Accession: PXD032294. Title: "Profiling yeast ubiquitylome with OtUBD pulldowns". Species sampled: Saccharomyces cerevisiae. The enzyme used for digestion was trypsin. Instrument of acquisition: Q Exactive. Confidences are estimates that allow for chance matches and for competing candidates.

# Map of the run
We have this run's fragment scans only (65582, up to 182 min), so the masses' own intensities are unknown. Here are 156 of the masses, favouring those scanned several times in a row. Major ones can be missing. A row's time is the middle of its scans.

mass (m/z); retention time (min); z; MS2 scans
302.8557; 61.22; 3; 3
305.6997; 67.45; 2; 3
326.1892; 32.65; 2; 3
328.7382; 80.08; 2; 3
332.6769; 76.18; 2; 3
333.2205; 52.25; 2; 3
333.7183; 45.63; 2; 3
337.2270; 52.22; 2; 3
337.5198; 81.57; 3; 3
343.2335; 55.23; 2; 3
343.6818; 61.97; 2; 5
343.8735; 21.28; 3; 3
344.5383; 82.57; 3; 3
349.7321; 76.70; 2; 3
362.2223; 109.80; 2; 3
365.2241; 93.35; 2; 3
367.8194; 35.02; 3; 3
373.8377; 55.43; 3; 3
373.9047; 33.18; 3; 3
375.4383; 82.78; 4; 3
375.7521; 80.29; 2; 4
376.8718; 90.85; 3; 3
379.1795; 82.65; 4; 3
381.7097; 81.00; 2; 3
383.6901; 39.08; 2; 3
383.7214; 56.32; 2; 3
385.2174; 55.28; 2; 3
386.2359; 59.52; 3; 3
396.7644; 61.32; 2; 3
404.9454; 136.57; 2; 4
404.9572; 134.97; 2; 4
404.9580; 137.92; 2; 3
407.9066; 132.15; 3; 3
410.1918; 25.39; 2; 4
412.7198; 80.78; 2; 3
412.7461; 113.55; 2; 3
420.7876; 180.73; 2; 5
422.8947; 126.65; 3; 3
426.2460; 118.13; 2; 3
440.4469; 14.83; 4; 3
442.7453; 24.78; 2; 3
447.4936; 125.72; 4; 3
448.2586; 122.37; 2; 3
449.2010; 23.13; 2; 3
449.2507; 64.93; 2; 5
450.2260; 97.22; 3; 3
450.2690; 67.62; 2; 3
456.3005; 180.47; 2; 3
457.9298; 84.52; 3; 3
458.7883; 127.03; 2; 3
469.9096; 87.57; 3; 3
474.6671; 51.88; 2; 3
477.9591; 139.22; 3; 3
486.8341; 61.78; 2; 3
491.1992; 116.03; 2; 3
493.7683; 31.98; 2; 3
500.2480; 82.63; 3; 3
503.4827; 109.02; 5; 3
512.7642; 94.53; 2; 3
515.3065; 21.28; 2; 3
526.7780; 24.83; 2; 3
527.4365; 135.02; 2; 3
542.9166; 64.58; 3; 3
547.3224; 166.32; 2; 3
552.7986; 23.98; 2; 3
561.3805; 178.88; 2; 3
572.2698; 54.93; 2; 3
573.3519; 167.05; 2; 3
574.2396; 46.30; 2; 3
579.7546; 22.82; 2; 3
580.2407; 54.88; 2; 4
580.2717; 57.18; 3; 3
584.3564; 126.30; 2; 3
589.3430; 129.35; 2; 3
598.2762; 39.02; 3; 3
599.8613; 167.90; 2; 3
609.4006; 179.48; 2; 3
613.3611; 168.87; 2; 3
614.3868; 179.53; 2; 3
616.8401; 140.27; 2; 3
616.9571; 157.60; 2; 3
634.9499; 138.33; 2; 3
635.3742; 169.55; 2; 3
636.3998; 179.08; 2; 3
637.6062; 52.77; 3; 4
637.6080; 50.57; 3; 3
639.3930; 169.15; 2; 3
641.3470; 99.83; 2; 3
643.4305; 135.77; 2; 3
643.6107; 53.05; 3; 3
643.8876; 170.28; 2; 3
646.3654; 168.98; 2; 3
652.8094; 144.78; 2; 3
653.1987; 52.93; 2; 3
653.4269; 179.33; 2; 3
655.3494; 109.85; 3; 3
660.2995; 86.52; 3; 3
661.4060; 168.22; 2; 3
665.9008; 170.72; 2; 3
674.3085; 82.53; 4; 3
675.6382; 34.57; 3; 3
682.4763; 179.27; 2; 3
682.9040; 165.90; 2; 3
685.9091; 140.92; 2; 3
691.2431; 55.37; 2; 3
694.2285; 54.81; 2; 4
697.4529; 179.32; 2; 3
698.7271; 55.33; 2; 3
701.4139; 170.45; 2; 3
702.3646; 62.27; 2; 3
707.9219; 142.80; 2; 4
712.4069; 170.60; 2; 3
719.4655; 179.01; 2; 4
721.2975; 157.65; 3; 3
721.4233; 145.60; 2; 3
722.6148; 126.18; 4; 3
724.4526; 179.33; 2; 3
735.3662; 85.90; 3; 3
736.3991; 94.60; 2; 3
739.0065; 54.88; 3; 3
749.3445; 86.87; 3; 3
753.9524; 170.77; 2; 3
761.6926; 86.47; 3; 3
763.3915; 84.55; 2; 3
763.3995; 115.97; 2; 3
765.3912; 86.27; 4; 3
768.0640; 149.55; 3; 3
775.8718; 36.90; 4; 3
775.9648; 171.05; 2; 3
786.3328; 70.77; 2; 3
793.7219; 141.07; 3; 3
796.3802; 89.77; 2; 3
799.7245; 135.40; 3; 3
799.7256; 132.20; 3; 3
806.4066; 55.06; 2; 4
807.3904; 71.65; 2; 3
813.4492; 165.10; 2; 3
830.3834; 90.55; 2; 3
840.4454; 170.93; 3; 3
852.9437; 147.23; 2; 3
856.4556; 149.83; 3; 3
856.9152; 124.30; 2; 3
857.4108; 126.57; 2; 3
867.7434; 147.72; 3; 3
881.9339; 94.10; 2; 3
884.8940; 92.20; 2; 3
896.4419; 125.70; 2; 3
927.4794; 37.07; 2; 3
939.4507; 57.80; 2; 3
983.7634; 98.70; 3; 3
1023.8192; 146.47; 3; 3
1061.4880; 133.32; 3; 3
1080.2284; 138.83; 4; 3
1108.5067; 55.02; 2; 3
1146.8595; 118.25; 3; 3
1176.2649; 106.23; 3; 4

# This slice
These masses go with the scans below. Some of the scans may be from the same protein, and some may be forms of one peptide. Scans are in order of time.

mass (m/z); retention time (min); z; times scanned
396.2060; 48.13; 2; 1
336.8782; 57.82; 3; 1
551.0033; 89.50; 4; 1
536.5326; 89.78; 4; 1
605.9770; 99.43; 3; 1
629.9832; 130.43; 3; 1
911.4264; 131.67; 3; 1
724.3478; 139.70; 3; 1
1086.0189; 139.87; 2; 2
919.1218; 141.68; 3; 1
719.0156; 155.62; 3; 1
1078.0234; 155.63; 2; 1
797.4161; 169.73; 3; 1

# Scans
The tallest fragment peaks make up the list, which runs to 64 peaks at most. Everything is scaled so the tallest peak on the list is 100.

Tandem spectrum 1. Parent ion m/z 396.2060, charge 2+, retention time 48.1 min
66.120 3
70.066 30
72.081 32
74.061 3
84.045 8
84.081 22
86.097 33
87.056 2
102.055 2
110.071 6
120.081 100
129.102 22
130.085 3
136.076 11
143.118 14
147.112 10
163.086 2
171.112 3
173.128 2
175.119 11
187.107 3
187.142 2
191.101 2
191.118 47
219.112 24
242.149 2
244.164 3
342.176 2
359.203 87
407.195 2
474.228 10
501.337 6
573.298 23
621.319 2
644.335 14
Best match: FAVDPSR
Confidence: 0.99
From: RHO GTPase-activating protein RGD1 (RGD1, P38339)
What each peak is:
66.120 3 ?
70.066 30 Imm-P
72.081 32 Imm-V
74.061 3 ?
84.045 8 ?
84.081 22 ?
86.097 33 ?
87.056 2 ?
102.055 2 ?
110.071 6 ?
120.081 100 Imm-F
129.102 22 ?
130.085 3 ?
136.076 11 ?
143.118 14 AV-28 internal
147.112 10 ?
163.086 2 ?
171.112 3 AV internal
173.128 2 ?
175.119 11 y(1)
187.107 3 ?
187.142 2 ?
191.101 2 ?
191.118 47 a(2)
219.112 24 b(2)
242.149 2 ?
244.164 3 ?
342.176 2 y(3)-17
359.203 87 y(3)
407.195 2 ?
474.228 10 y(4)
501.337 6 ?
573.298 23 y(5)
621.319 2 ?
644.335 14 y(6)

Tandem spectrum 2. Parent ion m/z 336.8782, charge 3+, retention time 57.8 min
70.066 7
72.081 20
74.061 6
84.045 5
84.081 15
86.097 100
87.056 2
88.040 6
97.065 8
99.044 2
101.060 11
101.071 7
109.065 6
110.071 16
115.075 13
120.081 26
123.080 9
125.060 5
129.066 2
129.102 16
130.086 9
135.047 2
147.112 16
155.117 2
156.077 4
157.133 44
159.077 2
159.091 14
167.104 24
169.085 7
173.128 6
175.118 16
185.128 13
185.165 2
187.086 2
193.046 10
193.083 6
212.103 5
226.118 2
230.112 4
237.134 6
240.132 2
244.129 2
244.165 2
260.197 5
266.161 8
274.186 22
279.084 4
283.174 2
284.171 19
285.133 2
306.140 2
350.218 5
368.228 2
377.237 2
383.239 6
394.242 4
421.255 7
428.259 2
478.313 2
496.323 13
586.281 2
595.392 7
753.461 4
Best match: ALAGTVLVHK
Confidence: 0.99
From: Dihydroxyacetone kinase 1 (DAK1, P54838)
What each peak is:
70.066 7 ?
72.081 20 Imm-V
74.061 6 y(1)^2
84.045 5 ?
84.081 15 Imm-K-17
86.097 100 Imm-L/I
87.056 2 ?
88.040 6 ?
97.065 8 ?
99.044 2 ?
101.060 11 ?
101.071 7 AG-28 internal
109.065 6 ?
110.071 16 Imm-H
115.075 13 ?
120.081 26 ?
123.080 9 ?
125.060 5 ?
129.066 2 AG internal
129.102 16 y(1)-18
130.086 9 y(1)-17
135.047 2 ?
147.112 16 y(1)
155.117 2 ?
156.077 4 ?
157.133 44 a(2)
159.077 2 GT internal
159.091 14 ?
167.104 24 ?
169.085 7 ?
173.128 6 ?
175.118 16 ?
185.128 13 b(2)
185.165 2 ?
187.086 2 ?
193.046 10 ?
193.083 6 ?
212.103 5 AGT-18 internal
226.118 2 ?
230.112 4 AGT internal
237.134 6 VH internal
240.132 2 ?
244.129 2 ?
244.165 2 ?
260.197 5 ?
266.161 8 y(2)-18
274.186 22 ?
279.084 4 ?
283.174 2 ?
284.171 19 y(2)
285.133 2 ?
306.140 2 ?
350.218 5 LVH internal
368.228 2 y(7)-18^2
377.237 2 y(7)^2
383.239 6 y(3)
394.242 4 ?
421.255 7 ?
428.259 2 ?
478.313 2 y(4)-18
496.323 13 y(4)
586.281 2 ?
595.392 7 y(5)
753.461 4 y(7)

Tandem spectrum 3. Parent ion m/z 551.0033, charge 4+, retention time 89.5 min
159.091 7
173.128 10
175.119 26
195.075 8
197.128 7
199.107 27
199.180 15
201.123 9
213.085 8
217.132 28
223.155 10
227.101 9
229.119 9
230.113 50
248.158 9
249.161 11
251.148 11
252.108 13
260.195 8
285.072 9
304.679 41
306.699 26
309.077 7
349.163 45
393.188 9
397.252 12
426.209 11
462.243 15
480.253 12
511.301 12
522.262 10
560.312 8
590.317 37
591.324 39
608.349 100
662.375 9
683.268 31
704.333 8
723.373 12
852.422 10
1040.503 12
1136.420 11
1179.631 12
Best match: TQIHSHFC(+45.99)YSDLDPNHIK
Confidence: 0.99
From: 5-methyltetrahydropteroyltriglutamate--homocysteine methyltransferase (MET6, P05694)
What each peak is:
159.091 7 ?
173.128 10 ?
175.119 26 ?
195.075 8 ?
197.128 7 ?
199.107 27 ?
199.180 15 ?
201.123 9 DL-28 internal
213.085 8 b(2)-17
217.132 28 ?
223.155 10 IH-28 internal
227.101 9 ?
229.119 9 DL internal
230.113 50 b(2)
248.158 9 ?
249.161 11 ?
251.148 11 IH internal
252.108 13 NH internal
260.195 8 y(2)
285.072 9 ?
304.679 41 y(5)^2
306.699 26 ?
309.077 7 ?
349.163 45 PNH internal
393.188 9 ?
397.252 12 y(3)
426.209 11 b(7)^2
462.243 15 b(4)-18
480.253 12 b(4)
511.301 12 y(4)
522.262 10 ?
560.312 8 ?
590.317 37 ?
591.324 39 y(5)-17
608.349 100 y(5)
662.375 9 ?
683.268 31 b(11)^2
704.333 8 ?
723.373 12 y(6)
852.422 10 ?
1040.503 12 ?
1136.420 11 ?
1179.631 12 ?

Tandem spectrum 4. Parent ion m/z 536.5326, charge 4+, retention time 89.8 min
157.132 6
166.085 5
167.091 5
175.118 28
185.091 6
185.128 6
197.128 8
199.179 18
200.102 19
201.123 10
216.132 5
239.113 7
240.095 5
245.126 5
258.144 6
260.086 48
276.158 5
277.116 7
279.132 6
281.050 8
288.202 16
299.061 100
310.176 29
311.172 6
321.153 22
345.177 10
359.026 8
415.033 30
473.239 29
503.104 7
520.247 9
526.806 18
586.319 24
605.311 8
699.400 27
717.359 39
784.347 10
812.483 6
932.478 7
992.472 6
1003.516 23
Best match: AQKEAEEQLIASKPFYYK
Confidence: 0.90
From: S-adenosylmethionine permease SAM3 (SAM3, Q08986)
What each peak is:
157.132 6 ?
166.085 5 ?
167.091 5 ?
175.118 28 ?
185.091 6 ?
185.128 6 ?
197.128 8 ?
199.179 18 ?
200.102 19 b(2)
201.123 10 ?
216.132 5 ?
239.113 7 ?
240.095 5 ?
245.126 5 ?
258.144 6 ?
260.086 48 ?
276.158 5 ?
277.116 7 ?
279.132 6 ?
281.050 8 ?
288.202 16 ?
299.061 100 ?
310.176 29 y(2)
311.172 6 b(3)-17
321.153 22 ?
345.177 10 ?
359.026 8 ?
415.033 30 ?
473.239 29 y(3)
503.104 7 ?
520.247 9 ?
526.806 18 ?
586.319 24 ?
605.311 8 ?
699.400 27 ?
717.359 39 y(5)
784.347 10 ?
812.483 6 ?
932.478 7 y(7)
992.472 6 ?
1003.516 23 y(8)

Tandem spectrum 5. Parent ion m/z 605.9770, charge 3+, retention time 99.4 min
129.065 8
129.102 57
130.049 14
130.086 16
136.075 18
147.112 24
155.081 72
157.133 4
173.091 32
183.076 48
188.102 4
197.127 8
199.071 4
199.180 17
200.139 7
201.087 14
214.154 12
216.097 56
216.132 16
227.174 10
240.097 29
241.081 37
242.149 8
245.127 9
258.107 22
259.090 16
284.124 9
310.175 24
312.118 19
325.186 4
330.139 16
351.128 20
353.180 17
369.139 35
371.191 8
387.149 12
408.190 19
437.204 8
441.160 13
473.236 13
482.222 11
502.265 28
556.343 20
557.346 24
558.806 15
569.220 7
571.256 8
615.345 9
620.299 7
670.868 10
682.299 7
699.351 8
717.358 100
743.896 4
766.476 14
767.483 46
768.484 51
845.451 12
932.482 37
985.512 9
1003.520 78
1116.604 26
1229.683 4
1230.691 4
Relative to scan 4, the neutral mass is about 327.19 Da lighter. Shared peaks include that scan's y(2), y(3), y(5), y(7) and y(8).
Best match: EAEEQLIASKPFYYK
Confidence: 0.99
From: S-adenosylmethionine permease SAM3 (SAM3, Q08986)
What each peak is:
129.065 8 ?
129.102 57 y(1)-18
130.049 14 ?
130.086 16 y(1)-17
136.075 18 Imm-Y
147.112 24 y(1)
155.081 72 ?
157.133 4 ?
173.091 32 a(2)
183.076 48 b(2)-18
188.102 4 ?
197.127 8 ?
199.071 4 ?
199.180 17 LI-28 internal
200.139 7 ?
201.087 14 b(2)
214.154 12 QL-28 internal
216.097 56 ?
216.132 16 SK internal
227.174 10 LI internal
240.097 29 EQ-18 internal
241.081 37 EE-18 internal
242.149 8 QL internal
245.127 9 PF internal
258.107 22 EQ internal
259.090 16 EE internal
284.124 9 ?
310.175 24 y(2)
312.118 19 b(3)-18
325.186 4 ?
330.139 16 ?
351.128 20 ?
353.180 17 EQL-18 internal
369.139 35 EEQ-18 internal
371.191 8 EQL internal
387.149 12 EEQ internal
408.190 19 PFY internal
437.204 8 ?
441.160 13 b(4)-18
473.236 13 y(3)
482.222 11 ?
502.265 28 y(8)^2
556.343 20 ?
557.346 24 ?
558.806 15 y(9)^2
569.220 7 b(5)-18
571.256 8 PFYY internal
615.345 9 y(10)^2
620.299 7 ?
670.868 10 y(11)-17^2
682.299 7 b(6)-18
699.351 8 ?
717.358 100 y(5)
743.896 4 y(12)^2
766.476 14 ?
767.483 46 ?
768.484 51 ?
845.451 12 y(6)
932.482 37 y(7)
985.512 9 y(8)-18
1003.520 78 y(8)
1116.604 26 y(9)
1229.683 4 y(10)
1230.691 4 y(10) 13C

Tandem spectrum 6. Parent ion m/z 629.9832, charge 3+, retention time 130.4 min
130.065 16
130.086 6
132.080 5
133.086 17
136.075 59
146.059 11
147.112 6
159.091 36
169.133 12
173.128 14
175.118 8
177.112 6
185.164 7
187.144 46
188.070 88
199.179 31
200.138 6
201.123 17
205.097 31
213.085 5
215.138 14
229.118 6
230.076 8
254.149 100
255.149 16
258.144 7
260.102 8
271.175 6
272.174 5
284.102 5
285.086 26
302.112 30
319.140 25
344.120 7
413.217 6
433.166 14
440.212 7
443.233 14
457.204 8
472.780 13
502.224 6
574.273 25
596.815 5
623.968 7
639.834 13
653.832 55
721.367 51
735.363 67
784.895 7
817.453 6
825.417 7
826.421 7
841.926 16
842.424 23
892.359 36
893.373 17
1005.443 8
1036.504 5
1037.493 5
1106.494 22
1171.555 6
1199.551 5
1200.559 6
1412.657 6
Best match: IINDNLVTIGSSLDHC(+45.99)K
Confidence: 0.75
From: Dihydroxyacetone kinase 1 (DAK1, P54838), if the peptide is right
What each peak is:
130.065 16 ?
130.086 6 y(1)-17
132.080 5 ?
133.086 17 ?
136.075 59 ?
146.059 11 ?
147.112 6 y(1)
159.091 36 ?
169.133 12 ?
173.128 14 ?
175.118 8 ?
177.112 6 ?
185.164 7 ?
187.144 46 ?
188.070 88 ?
199.179 31 a(2)
200.138 6 ?
201.123 17 ?
205.097 31 ?
213.085 5 ?
215.138 14 ?
229.118 6 ?
230.076 8 ?
254.149 100 ?
255.149 16 ?
258.144 7 ?
260.102 8 ?
271.175 6 ?
272.174 5 ?
284.102 5 ?
285.086 26 ?
302.112 30 ?
319.140 25 ?
344.120 7 ?
413.217 6 ?
433.166 14 y(3)
440.212 7 ?
443.233 14 ?
457.204 8 ?
472.780 13 ?
502.224 6 ?
574.273 25 ?
596.815 5 ?
623.968 7 prec-18^3
639.834 13 ?
653.832 55 ?
721.367 51 ?
735.363 67 ?
784.895 7 ?
817.453 6 ?
825.417 7 ?
826.421 7 ?
841.926 16 ?
842.424 23 ?
892.359 36 y(8)
893.373 17 ?
1005.443 8 y(9)
1036.504 5 ?
1037.493 5 ?
1106.494 22 y(10)
1171.555 6 ?
1199.551 5 ?
1200.559 6 ?
1412.657 6 ?

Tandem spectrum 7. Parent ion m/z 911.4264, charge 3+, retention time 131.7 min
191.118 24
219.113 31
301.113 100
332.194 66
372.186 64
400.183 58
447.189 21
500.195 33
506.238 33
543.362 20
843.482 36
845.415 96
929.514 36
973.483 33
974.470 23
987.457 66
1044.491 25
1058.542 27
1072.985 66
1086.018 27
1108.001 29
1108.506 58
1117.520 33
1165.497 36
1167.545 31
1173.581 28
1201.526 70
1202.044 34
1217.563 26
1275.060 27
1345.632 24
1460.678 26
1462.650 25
Best match: GENVVM(+15.99)LGEVDIDKEDQPLEAMER
Confidence: 0.90
From: LSM1-LSM7 complex subunit LSM1 (LSM1, P47017)
What each peak is:
191.118 24 ?
219.113 31 ?
301.113 100 b(3)
332.194 66 ?
372.186 64 a(4)
400.183 58 b(4)
447.189 21 M(+15.99)LGE internal
500.195 33 ?
506.238 33 y(4)
543.362 20 ?
843.482 36 ?
845.415 96 y(7)
929.514 36 ?
973.483 33 y(8)
974.470 23 ?
987.457 66 y(17)^2
1044.491 25 b(10)
1058.542 27 ?
1072.985 66 ?
1086.018 27 ?
1108.001 29 ?
1108.506 58 y(19)-18^2
1117.520 33 y(19)^2
1165.497 36 ?
1167.545 31 ?
1173.581 28 ?
1201.526 70 ?
1202.044 34 ?
1217.563 26 y(10)
1275.060 27 ?
1345.632 24 y(11)
1460.678 26 y(12)
1462.650 25 ?

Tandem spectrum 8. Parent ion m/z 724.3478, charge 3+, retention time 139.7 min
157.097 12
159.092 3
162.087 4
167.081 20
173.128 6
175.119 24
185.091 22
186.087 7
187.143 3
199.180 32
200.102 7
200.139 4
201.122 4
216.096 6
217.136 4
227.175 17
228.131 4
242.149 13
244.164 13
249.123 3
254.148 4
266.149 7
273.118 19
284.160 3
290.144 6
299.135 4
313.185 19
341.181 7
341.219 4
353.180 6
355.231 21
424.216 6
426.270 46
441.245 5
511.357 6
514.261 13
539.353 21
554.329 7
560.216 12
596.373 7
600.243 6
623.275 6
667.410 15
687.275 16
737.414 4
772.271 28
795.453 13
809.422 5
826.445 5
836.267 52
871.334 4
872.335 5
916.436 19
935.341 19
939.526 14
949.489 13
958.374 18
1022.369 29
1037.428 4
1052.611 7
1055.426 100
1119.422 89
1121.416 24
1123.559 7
Best match: LIQALGASGQLPSVC(+45.99)SYM(+15.99)DR
Confidence: 0.60
Runners-up: IIQALGASGQLPSVC(+45.99)SYM(+15.99)DR - 0.35
These differ only by I and L, which have the same mass.
From: S-adenosylmethionine permease SAM3 (SAM3, Q08986)
What each peak is for the leading candidate:
157.097 12 PS-28 internal
159.092 3 ?
162.087 4 ?
167.081 20 PS-18 internal
173.128 6 ?
175.119 24 y(1)
185.091 22 PS internal
186.087 7 GQ internal
187.143 3 ?
199.180 32 a(2)
200.102 7 QA internal
200.139 4 ?
201.122 4 ?
216.096 6 GAS internal
217.136 4 ?
227.175 17 b(2)
228.131 4 ?
242.149 13 IQ internal
244.164 13 ?
249.123 3 ?
254.148 4 ?
266.149 7 PSV-18 internal
273.118 19 y(2)-17
284.160 3 PSV internal
290.144 6 y(2)
299.135 4 ?
313.185 19 IQA internal
341.181 7 ?
341.219 4 ?
353.180 6 ?
355.231 21 b(3)
424.216 6 ?
426.270 46 b(4)
441.245 5 ?
511.357 6 a(5)
514.261 13 ?
539.353 21 b(5)
554.329 7 ?
560.216 12 y(9)^2
596.373 7 b(6)
600.243 6 y(4)
623.275 6 y(5)-64
667.410 15 b(7)
687.275 16 y(5)
737.414 4 b(8)-17
772.271 28 y(6)-64
795.453 13 ?
809.422 5 ?
826.445 5 ?
836.267 52 y(6)
871.334 4 ?
872.335 5 ?
916.436 19 ?
935.341 19 y(7)
939.526 14 b(10)
949.489 13 ?
958.374 18 y(8)-64
1022.369 29 y(8)
1037.428 4 ?
1052.611 7 b(11)
1055.426 100 y(9)-64
1119.422 89 y(9)
1121.416 24 ?
1123.559 7 ?

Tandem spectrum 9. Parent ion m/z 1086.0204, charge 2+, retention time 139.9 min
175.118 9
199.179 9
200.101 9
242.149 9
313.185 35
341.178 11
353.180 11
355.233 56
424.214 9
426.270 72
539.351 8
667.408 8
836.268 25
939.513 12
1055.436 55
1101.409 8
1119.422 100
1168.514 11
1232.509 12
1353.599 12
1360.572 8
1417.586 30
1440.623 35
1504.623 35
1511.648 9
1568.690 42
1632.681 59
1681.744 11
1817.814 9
Best match: LIQALGASGQLPSVC(+45.99)SYM(+15.99)DR
Confidence: 0.60
Runners-up: IIQALGASGQLPSVC(+45.99)SYM(+15.99)DR - 0.35
These differ only by I and L, which have the same mass.
From: S-adenosylmethionine permease SAM3 (SAM3, Q08986)
What each peak is for the leading candidate:
175.118 9 y(1)
199.179 9 a(2)
200.101 9 QA internal
242.149 9 IQ internal
313.185 35 IQA internal
341.178 11 ?
353.180 11 ?
355.233 56 b(3)
424.214 9 ?
426.270 72 b(4)
539.351 8 b(5)
667.408 8 b(7)
836.268 25 y(6)
939.513 12 b(10)
1055.436 55 ?
1101.409 8 y(9)-18
1119.422 100 y(9)
1168.514 11 y(10)-64
1232.509 12 y(10)
1353.599 12 ?
1360.572 8 y(11)
1417.586 30 y(12)
1440.623 35 y(13)-64
1504.623 35 y(13)
1511.648 9 y(14)-64
1568.690 42 ?
1632.681 59 y(15)
1681.744 11 ?
1817.814 9 ?

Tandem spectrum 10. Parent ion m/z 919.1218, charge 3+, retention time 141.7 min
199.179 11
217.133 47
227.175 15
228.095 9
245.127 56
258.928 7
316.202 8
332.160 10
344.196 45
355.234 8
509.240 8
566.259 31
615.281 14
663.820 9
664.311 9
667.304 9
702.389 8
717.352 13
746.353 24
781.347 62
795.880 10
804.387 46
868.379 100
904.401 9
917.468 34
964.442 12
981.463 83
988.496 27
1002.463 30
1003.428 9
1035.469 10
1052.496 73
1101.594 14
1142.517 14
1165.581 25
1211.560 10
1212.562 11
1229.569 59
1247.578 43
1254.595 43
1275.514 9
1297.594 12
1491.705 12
Best match: LLSGSNSEDVSASPFVIALSNTGSM(+15.99)GAK
Confidence: 0.90
From: S-adenosylmethionine permease SAM3 (SAM3, Q08986)
What each peak is:
199.179 11 a(2)
217.133 47 PF-28 internal
227.175 15 b(2)
228.095 9 ?
245.127 56 PF internal
258.928 7 ?
316.202 8 ?
332.160 10 SPF internal
344.196 45 PFV internal
355.234 8 ?
509.240 8 y(5)
566.259 31 y(6)
615.281 14 ?
663.820 9 ?
664.311 9 ?
667.304 9 y(7)
702.389 8 ?
717.352 13 y(8)-64
746.353 24 ?
781.347 62 y(8)
795.880 10 ?
804.387 46 y(9)-64
868.379 100 y(9)
904.401 9 ?
917.468 34 y(10)-64
964.442 12 y(10)-17
981.463 83 y(10)
988.496 27 y(11)-64
1002.463 30 b(10)
1003.428 9 ?
1035.469 10 y(11)-17
1052.496 73 y(11)
1101.594 14 ?
1142.517 14 b(12)-18
1165.581 25 y(12)
1211.560 10 ?
1212.562 11 y(25)-18^2
1229.569 59 b(13)-18
1247.578 43 b(13)
1254.595 43 ?
1275.514 9 ?
1297.594 12 ?
1491.705 12 b(15)

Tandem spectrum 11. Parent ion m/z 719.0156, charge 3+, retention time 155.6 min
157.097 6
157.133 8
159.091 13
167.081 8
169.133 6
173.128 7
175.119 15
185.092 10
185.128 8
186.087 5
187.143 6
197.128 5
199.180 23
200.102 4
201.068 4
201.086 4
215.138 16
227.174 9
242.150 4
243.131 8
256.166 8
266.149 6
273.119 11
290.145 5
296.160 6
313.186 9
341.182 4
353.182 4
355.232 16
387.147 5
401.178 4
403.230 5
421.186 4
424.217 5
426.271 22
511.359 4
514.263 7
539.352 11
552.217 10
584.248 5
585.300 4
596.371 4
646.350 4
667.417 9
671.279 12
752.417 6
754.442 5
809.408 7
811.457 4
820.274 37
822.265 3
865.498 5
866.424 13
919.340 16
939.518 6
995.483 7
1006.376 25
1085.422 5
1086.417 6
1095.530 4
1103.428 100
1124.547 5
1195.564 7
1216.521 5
Best match: LIQALGASGQLPSVC(+45.99)SYMDR
Confidence: 0.60
Runners-up: IIQALGASGQLPSVC(+45.99)SYMDR - 0.35
These differ only by I and L, which have the same mass.
From: S-adenosylmethionine permease SAM3 (SAM3, Q08986)
What each peak is for the leading candidate:
157.097 6 PS-28 internal
157.133 8 AL-28 internal
159.091 13 ?
167.081 8 PS-18 internal
169.133 6 ?
173.128 7 ?
175.119 15 y(1)
185.092 10 PS internal
185.128 8 AL internal
186.087 5 GQ internal
187.143 6 ?
197.128 5 ?
199.180 23 a(2)
200.102 4 QA internal
201.068 4 ?
201.086 4 ?
215.138 16 ?
227.174 9 b(2)
242.150 4 IQ internal
243.131 8 ?
256.166 8 ?
266.149 6 ?
273.119 11 y(2)-17
290.145 5 y(2)
296.160 6 ?
313.186 9 IQA internal
341.182 4 ?
353.182 4 ?
355.232 16 b(3)
387.147 5 ?
401.178 4 ?
403.230 5 ?
421.186 4 y(3)
424.217 5 ?
426.271 22 b(4)
511.359 4 a(5)
514.263 7 ?
539.352 11 b(5)
552.217 10 y(9)^2
584.248 5 y(4)
585.300 4 ?
596.371 4 b(6)
646.350 4 ?
667.417 9 b(7)
671.279 12 y(5)
752.417 6 ?
754.442 5 b(8)
809.408 7 ?
811.457 4 b(9)
820.274 37 y(6)
822.265 3 ?
865.498 5 ?
866.424 13 ?
919.340 16 y(7)
939.518 6 b(10)
995.483 7 ?
1006.376 25 y(8)
1085.422 5 y(9)-18
1086.417 6 y(9)-18 13C
1095.530 4 ?
1103.428 100 y(9)
1124.547 5 ?
1195.564 7 ?
1216.521 5 y(10)

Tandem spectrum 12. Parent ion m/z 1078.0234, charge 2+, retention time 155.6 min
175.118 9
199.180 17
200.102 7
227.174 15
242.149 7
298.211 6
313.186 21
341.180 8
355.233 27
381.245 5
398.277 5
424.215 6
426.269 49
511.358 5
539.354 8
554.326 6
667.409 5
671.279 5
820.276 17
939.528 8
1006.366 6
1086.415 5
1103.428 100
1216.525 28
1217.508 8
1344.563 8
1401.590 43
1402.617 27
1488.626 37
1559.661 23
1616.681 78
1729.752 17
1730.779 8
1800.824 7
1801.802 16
Best match: LIQALGASGQLPSVC(+45.99)SYMDR
Confidence: 0.60
Runners-up: IIQALGASGQLPSVC(+45.99)SYMDR - 0.35
These differ only by I and L, which have the same mass.
From: S-adenosylmethionine permease SAM3 (SAM3, Q08986)
What each peak is for the leading candidate:
175.118 9 y(1)
199.180 17 a(2)
200.102 7 QA internal
227.174 15 b(2)
242.149 7 IQ internal
298.211 6 ?
313.186 21 IQA internal
341.180 8 ?
355.233 27 b(3)
381.245 5 ?
398.277 5 a(4)
424.215 6 ?
426.269 49 b(4)
511.358 5 a(5)
539.354 8 b(5)
554.326 6 ?
667.409 5 b(7)
671.279 5 y(5)
820.276 17 y(6)
939.528 8 b(10)
1006.366 6 y(8)
1086.415 5 y(9)-17
1103.428 100 y(9)
1216.525 28 y(10)
1217.508 8 ?
1344.563 8 y(11)
1401.590 43 y(12)
1402.617 27 ?
1488.626 37 y(13)
1559.661 23 y(14)
1616.681 78 y(15)
1729.752 17 y(16)
1730.779 8 ?
1800.824 7 y(17)
1801.802 16 ?

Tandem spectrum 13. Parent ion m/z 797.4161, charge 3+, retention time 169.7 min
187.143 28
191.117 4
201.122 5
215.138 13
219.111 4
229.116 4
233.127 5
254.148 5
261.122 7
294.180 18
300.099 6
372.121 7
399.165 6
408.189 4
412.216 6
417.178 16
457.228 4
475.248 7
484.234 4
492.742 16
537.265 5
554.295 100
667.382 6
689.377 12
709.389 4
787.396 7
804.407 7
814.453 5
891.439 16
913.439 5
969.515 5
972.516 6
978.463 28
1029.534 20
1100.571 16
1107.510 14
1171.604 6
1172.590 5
Best match: no peptide assigned

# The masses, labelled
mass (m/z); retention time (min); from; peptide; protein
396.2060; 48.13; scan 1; FAVDPSR; RGD1
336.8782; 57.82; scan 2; ALAGTVLVHK; DAK1
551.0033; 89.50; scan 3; TQIHSHFC(+45.99)YSDLDPNHIK; MET6
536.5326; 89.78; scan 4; AQKEAEEQLIASKPFYYK; SAM3
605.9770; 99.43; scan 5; EAEEQLIASKPFYYK; SAM3
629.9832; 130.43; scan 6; IINDNLVTIGSSLDHC(+45.99)K (uncertain); DAK1, if the peptide is right
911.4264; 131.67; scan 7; GENVVM(+15.99)LGEVDIDKEDQPLEAMER; LSM1
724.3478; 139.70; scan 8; LIQALGASGQLPSVC(+45.99)SYM(+15.99)DR (I or L uncertain); SAM3
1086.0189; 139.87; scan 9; LIQALGASGQLPSVC(+45.99)SYM(+15.99)DR (I or L uncertain); SAM3
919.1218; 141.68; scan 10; LLSGSNSEDVSASPFVIALSNTGSM(+15.99)GAK; SAM3
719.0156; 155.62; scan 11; LIQALGASGQLPSVC(+45.99)SYMDR (I or L uncertain); SAM3
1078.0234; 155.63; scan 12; LIQALGASGQLPSVC(+45.99)SYMDR (I or L uncertain); SAM3
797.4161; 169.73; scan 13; no label; -

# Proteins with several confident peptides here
- Scans 4, 5, 8, 9, 10, 11 and 12: 4 peptides of S-adenosylmethionine permease SAM3 (SAM3, Q08986). These scans cover residues 330-357, 384-403 and 564-581 of its 587 residues.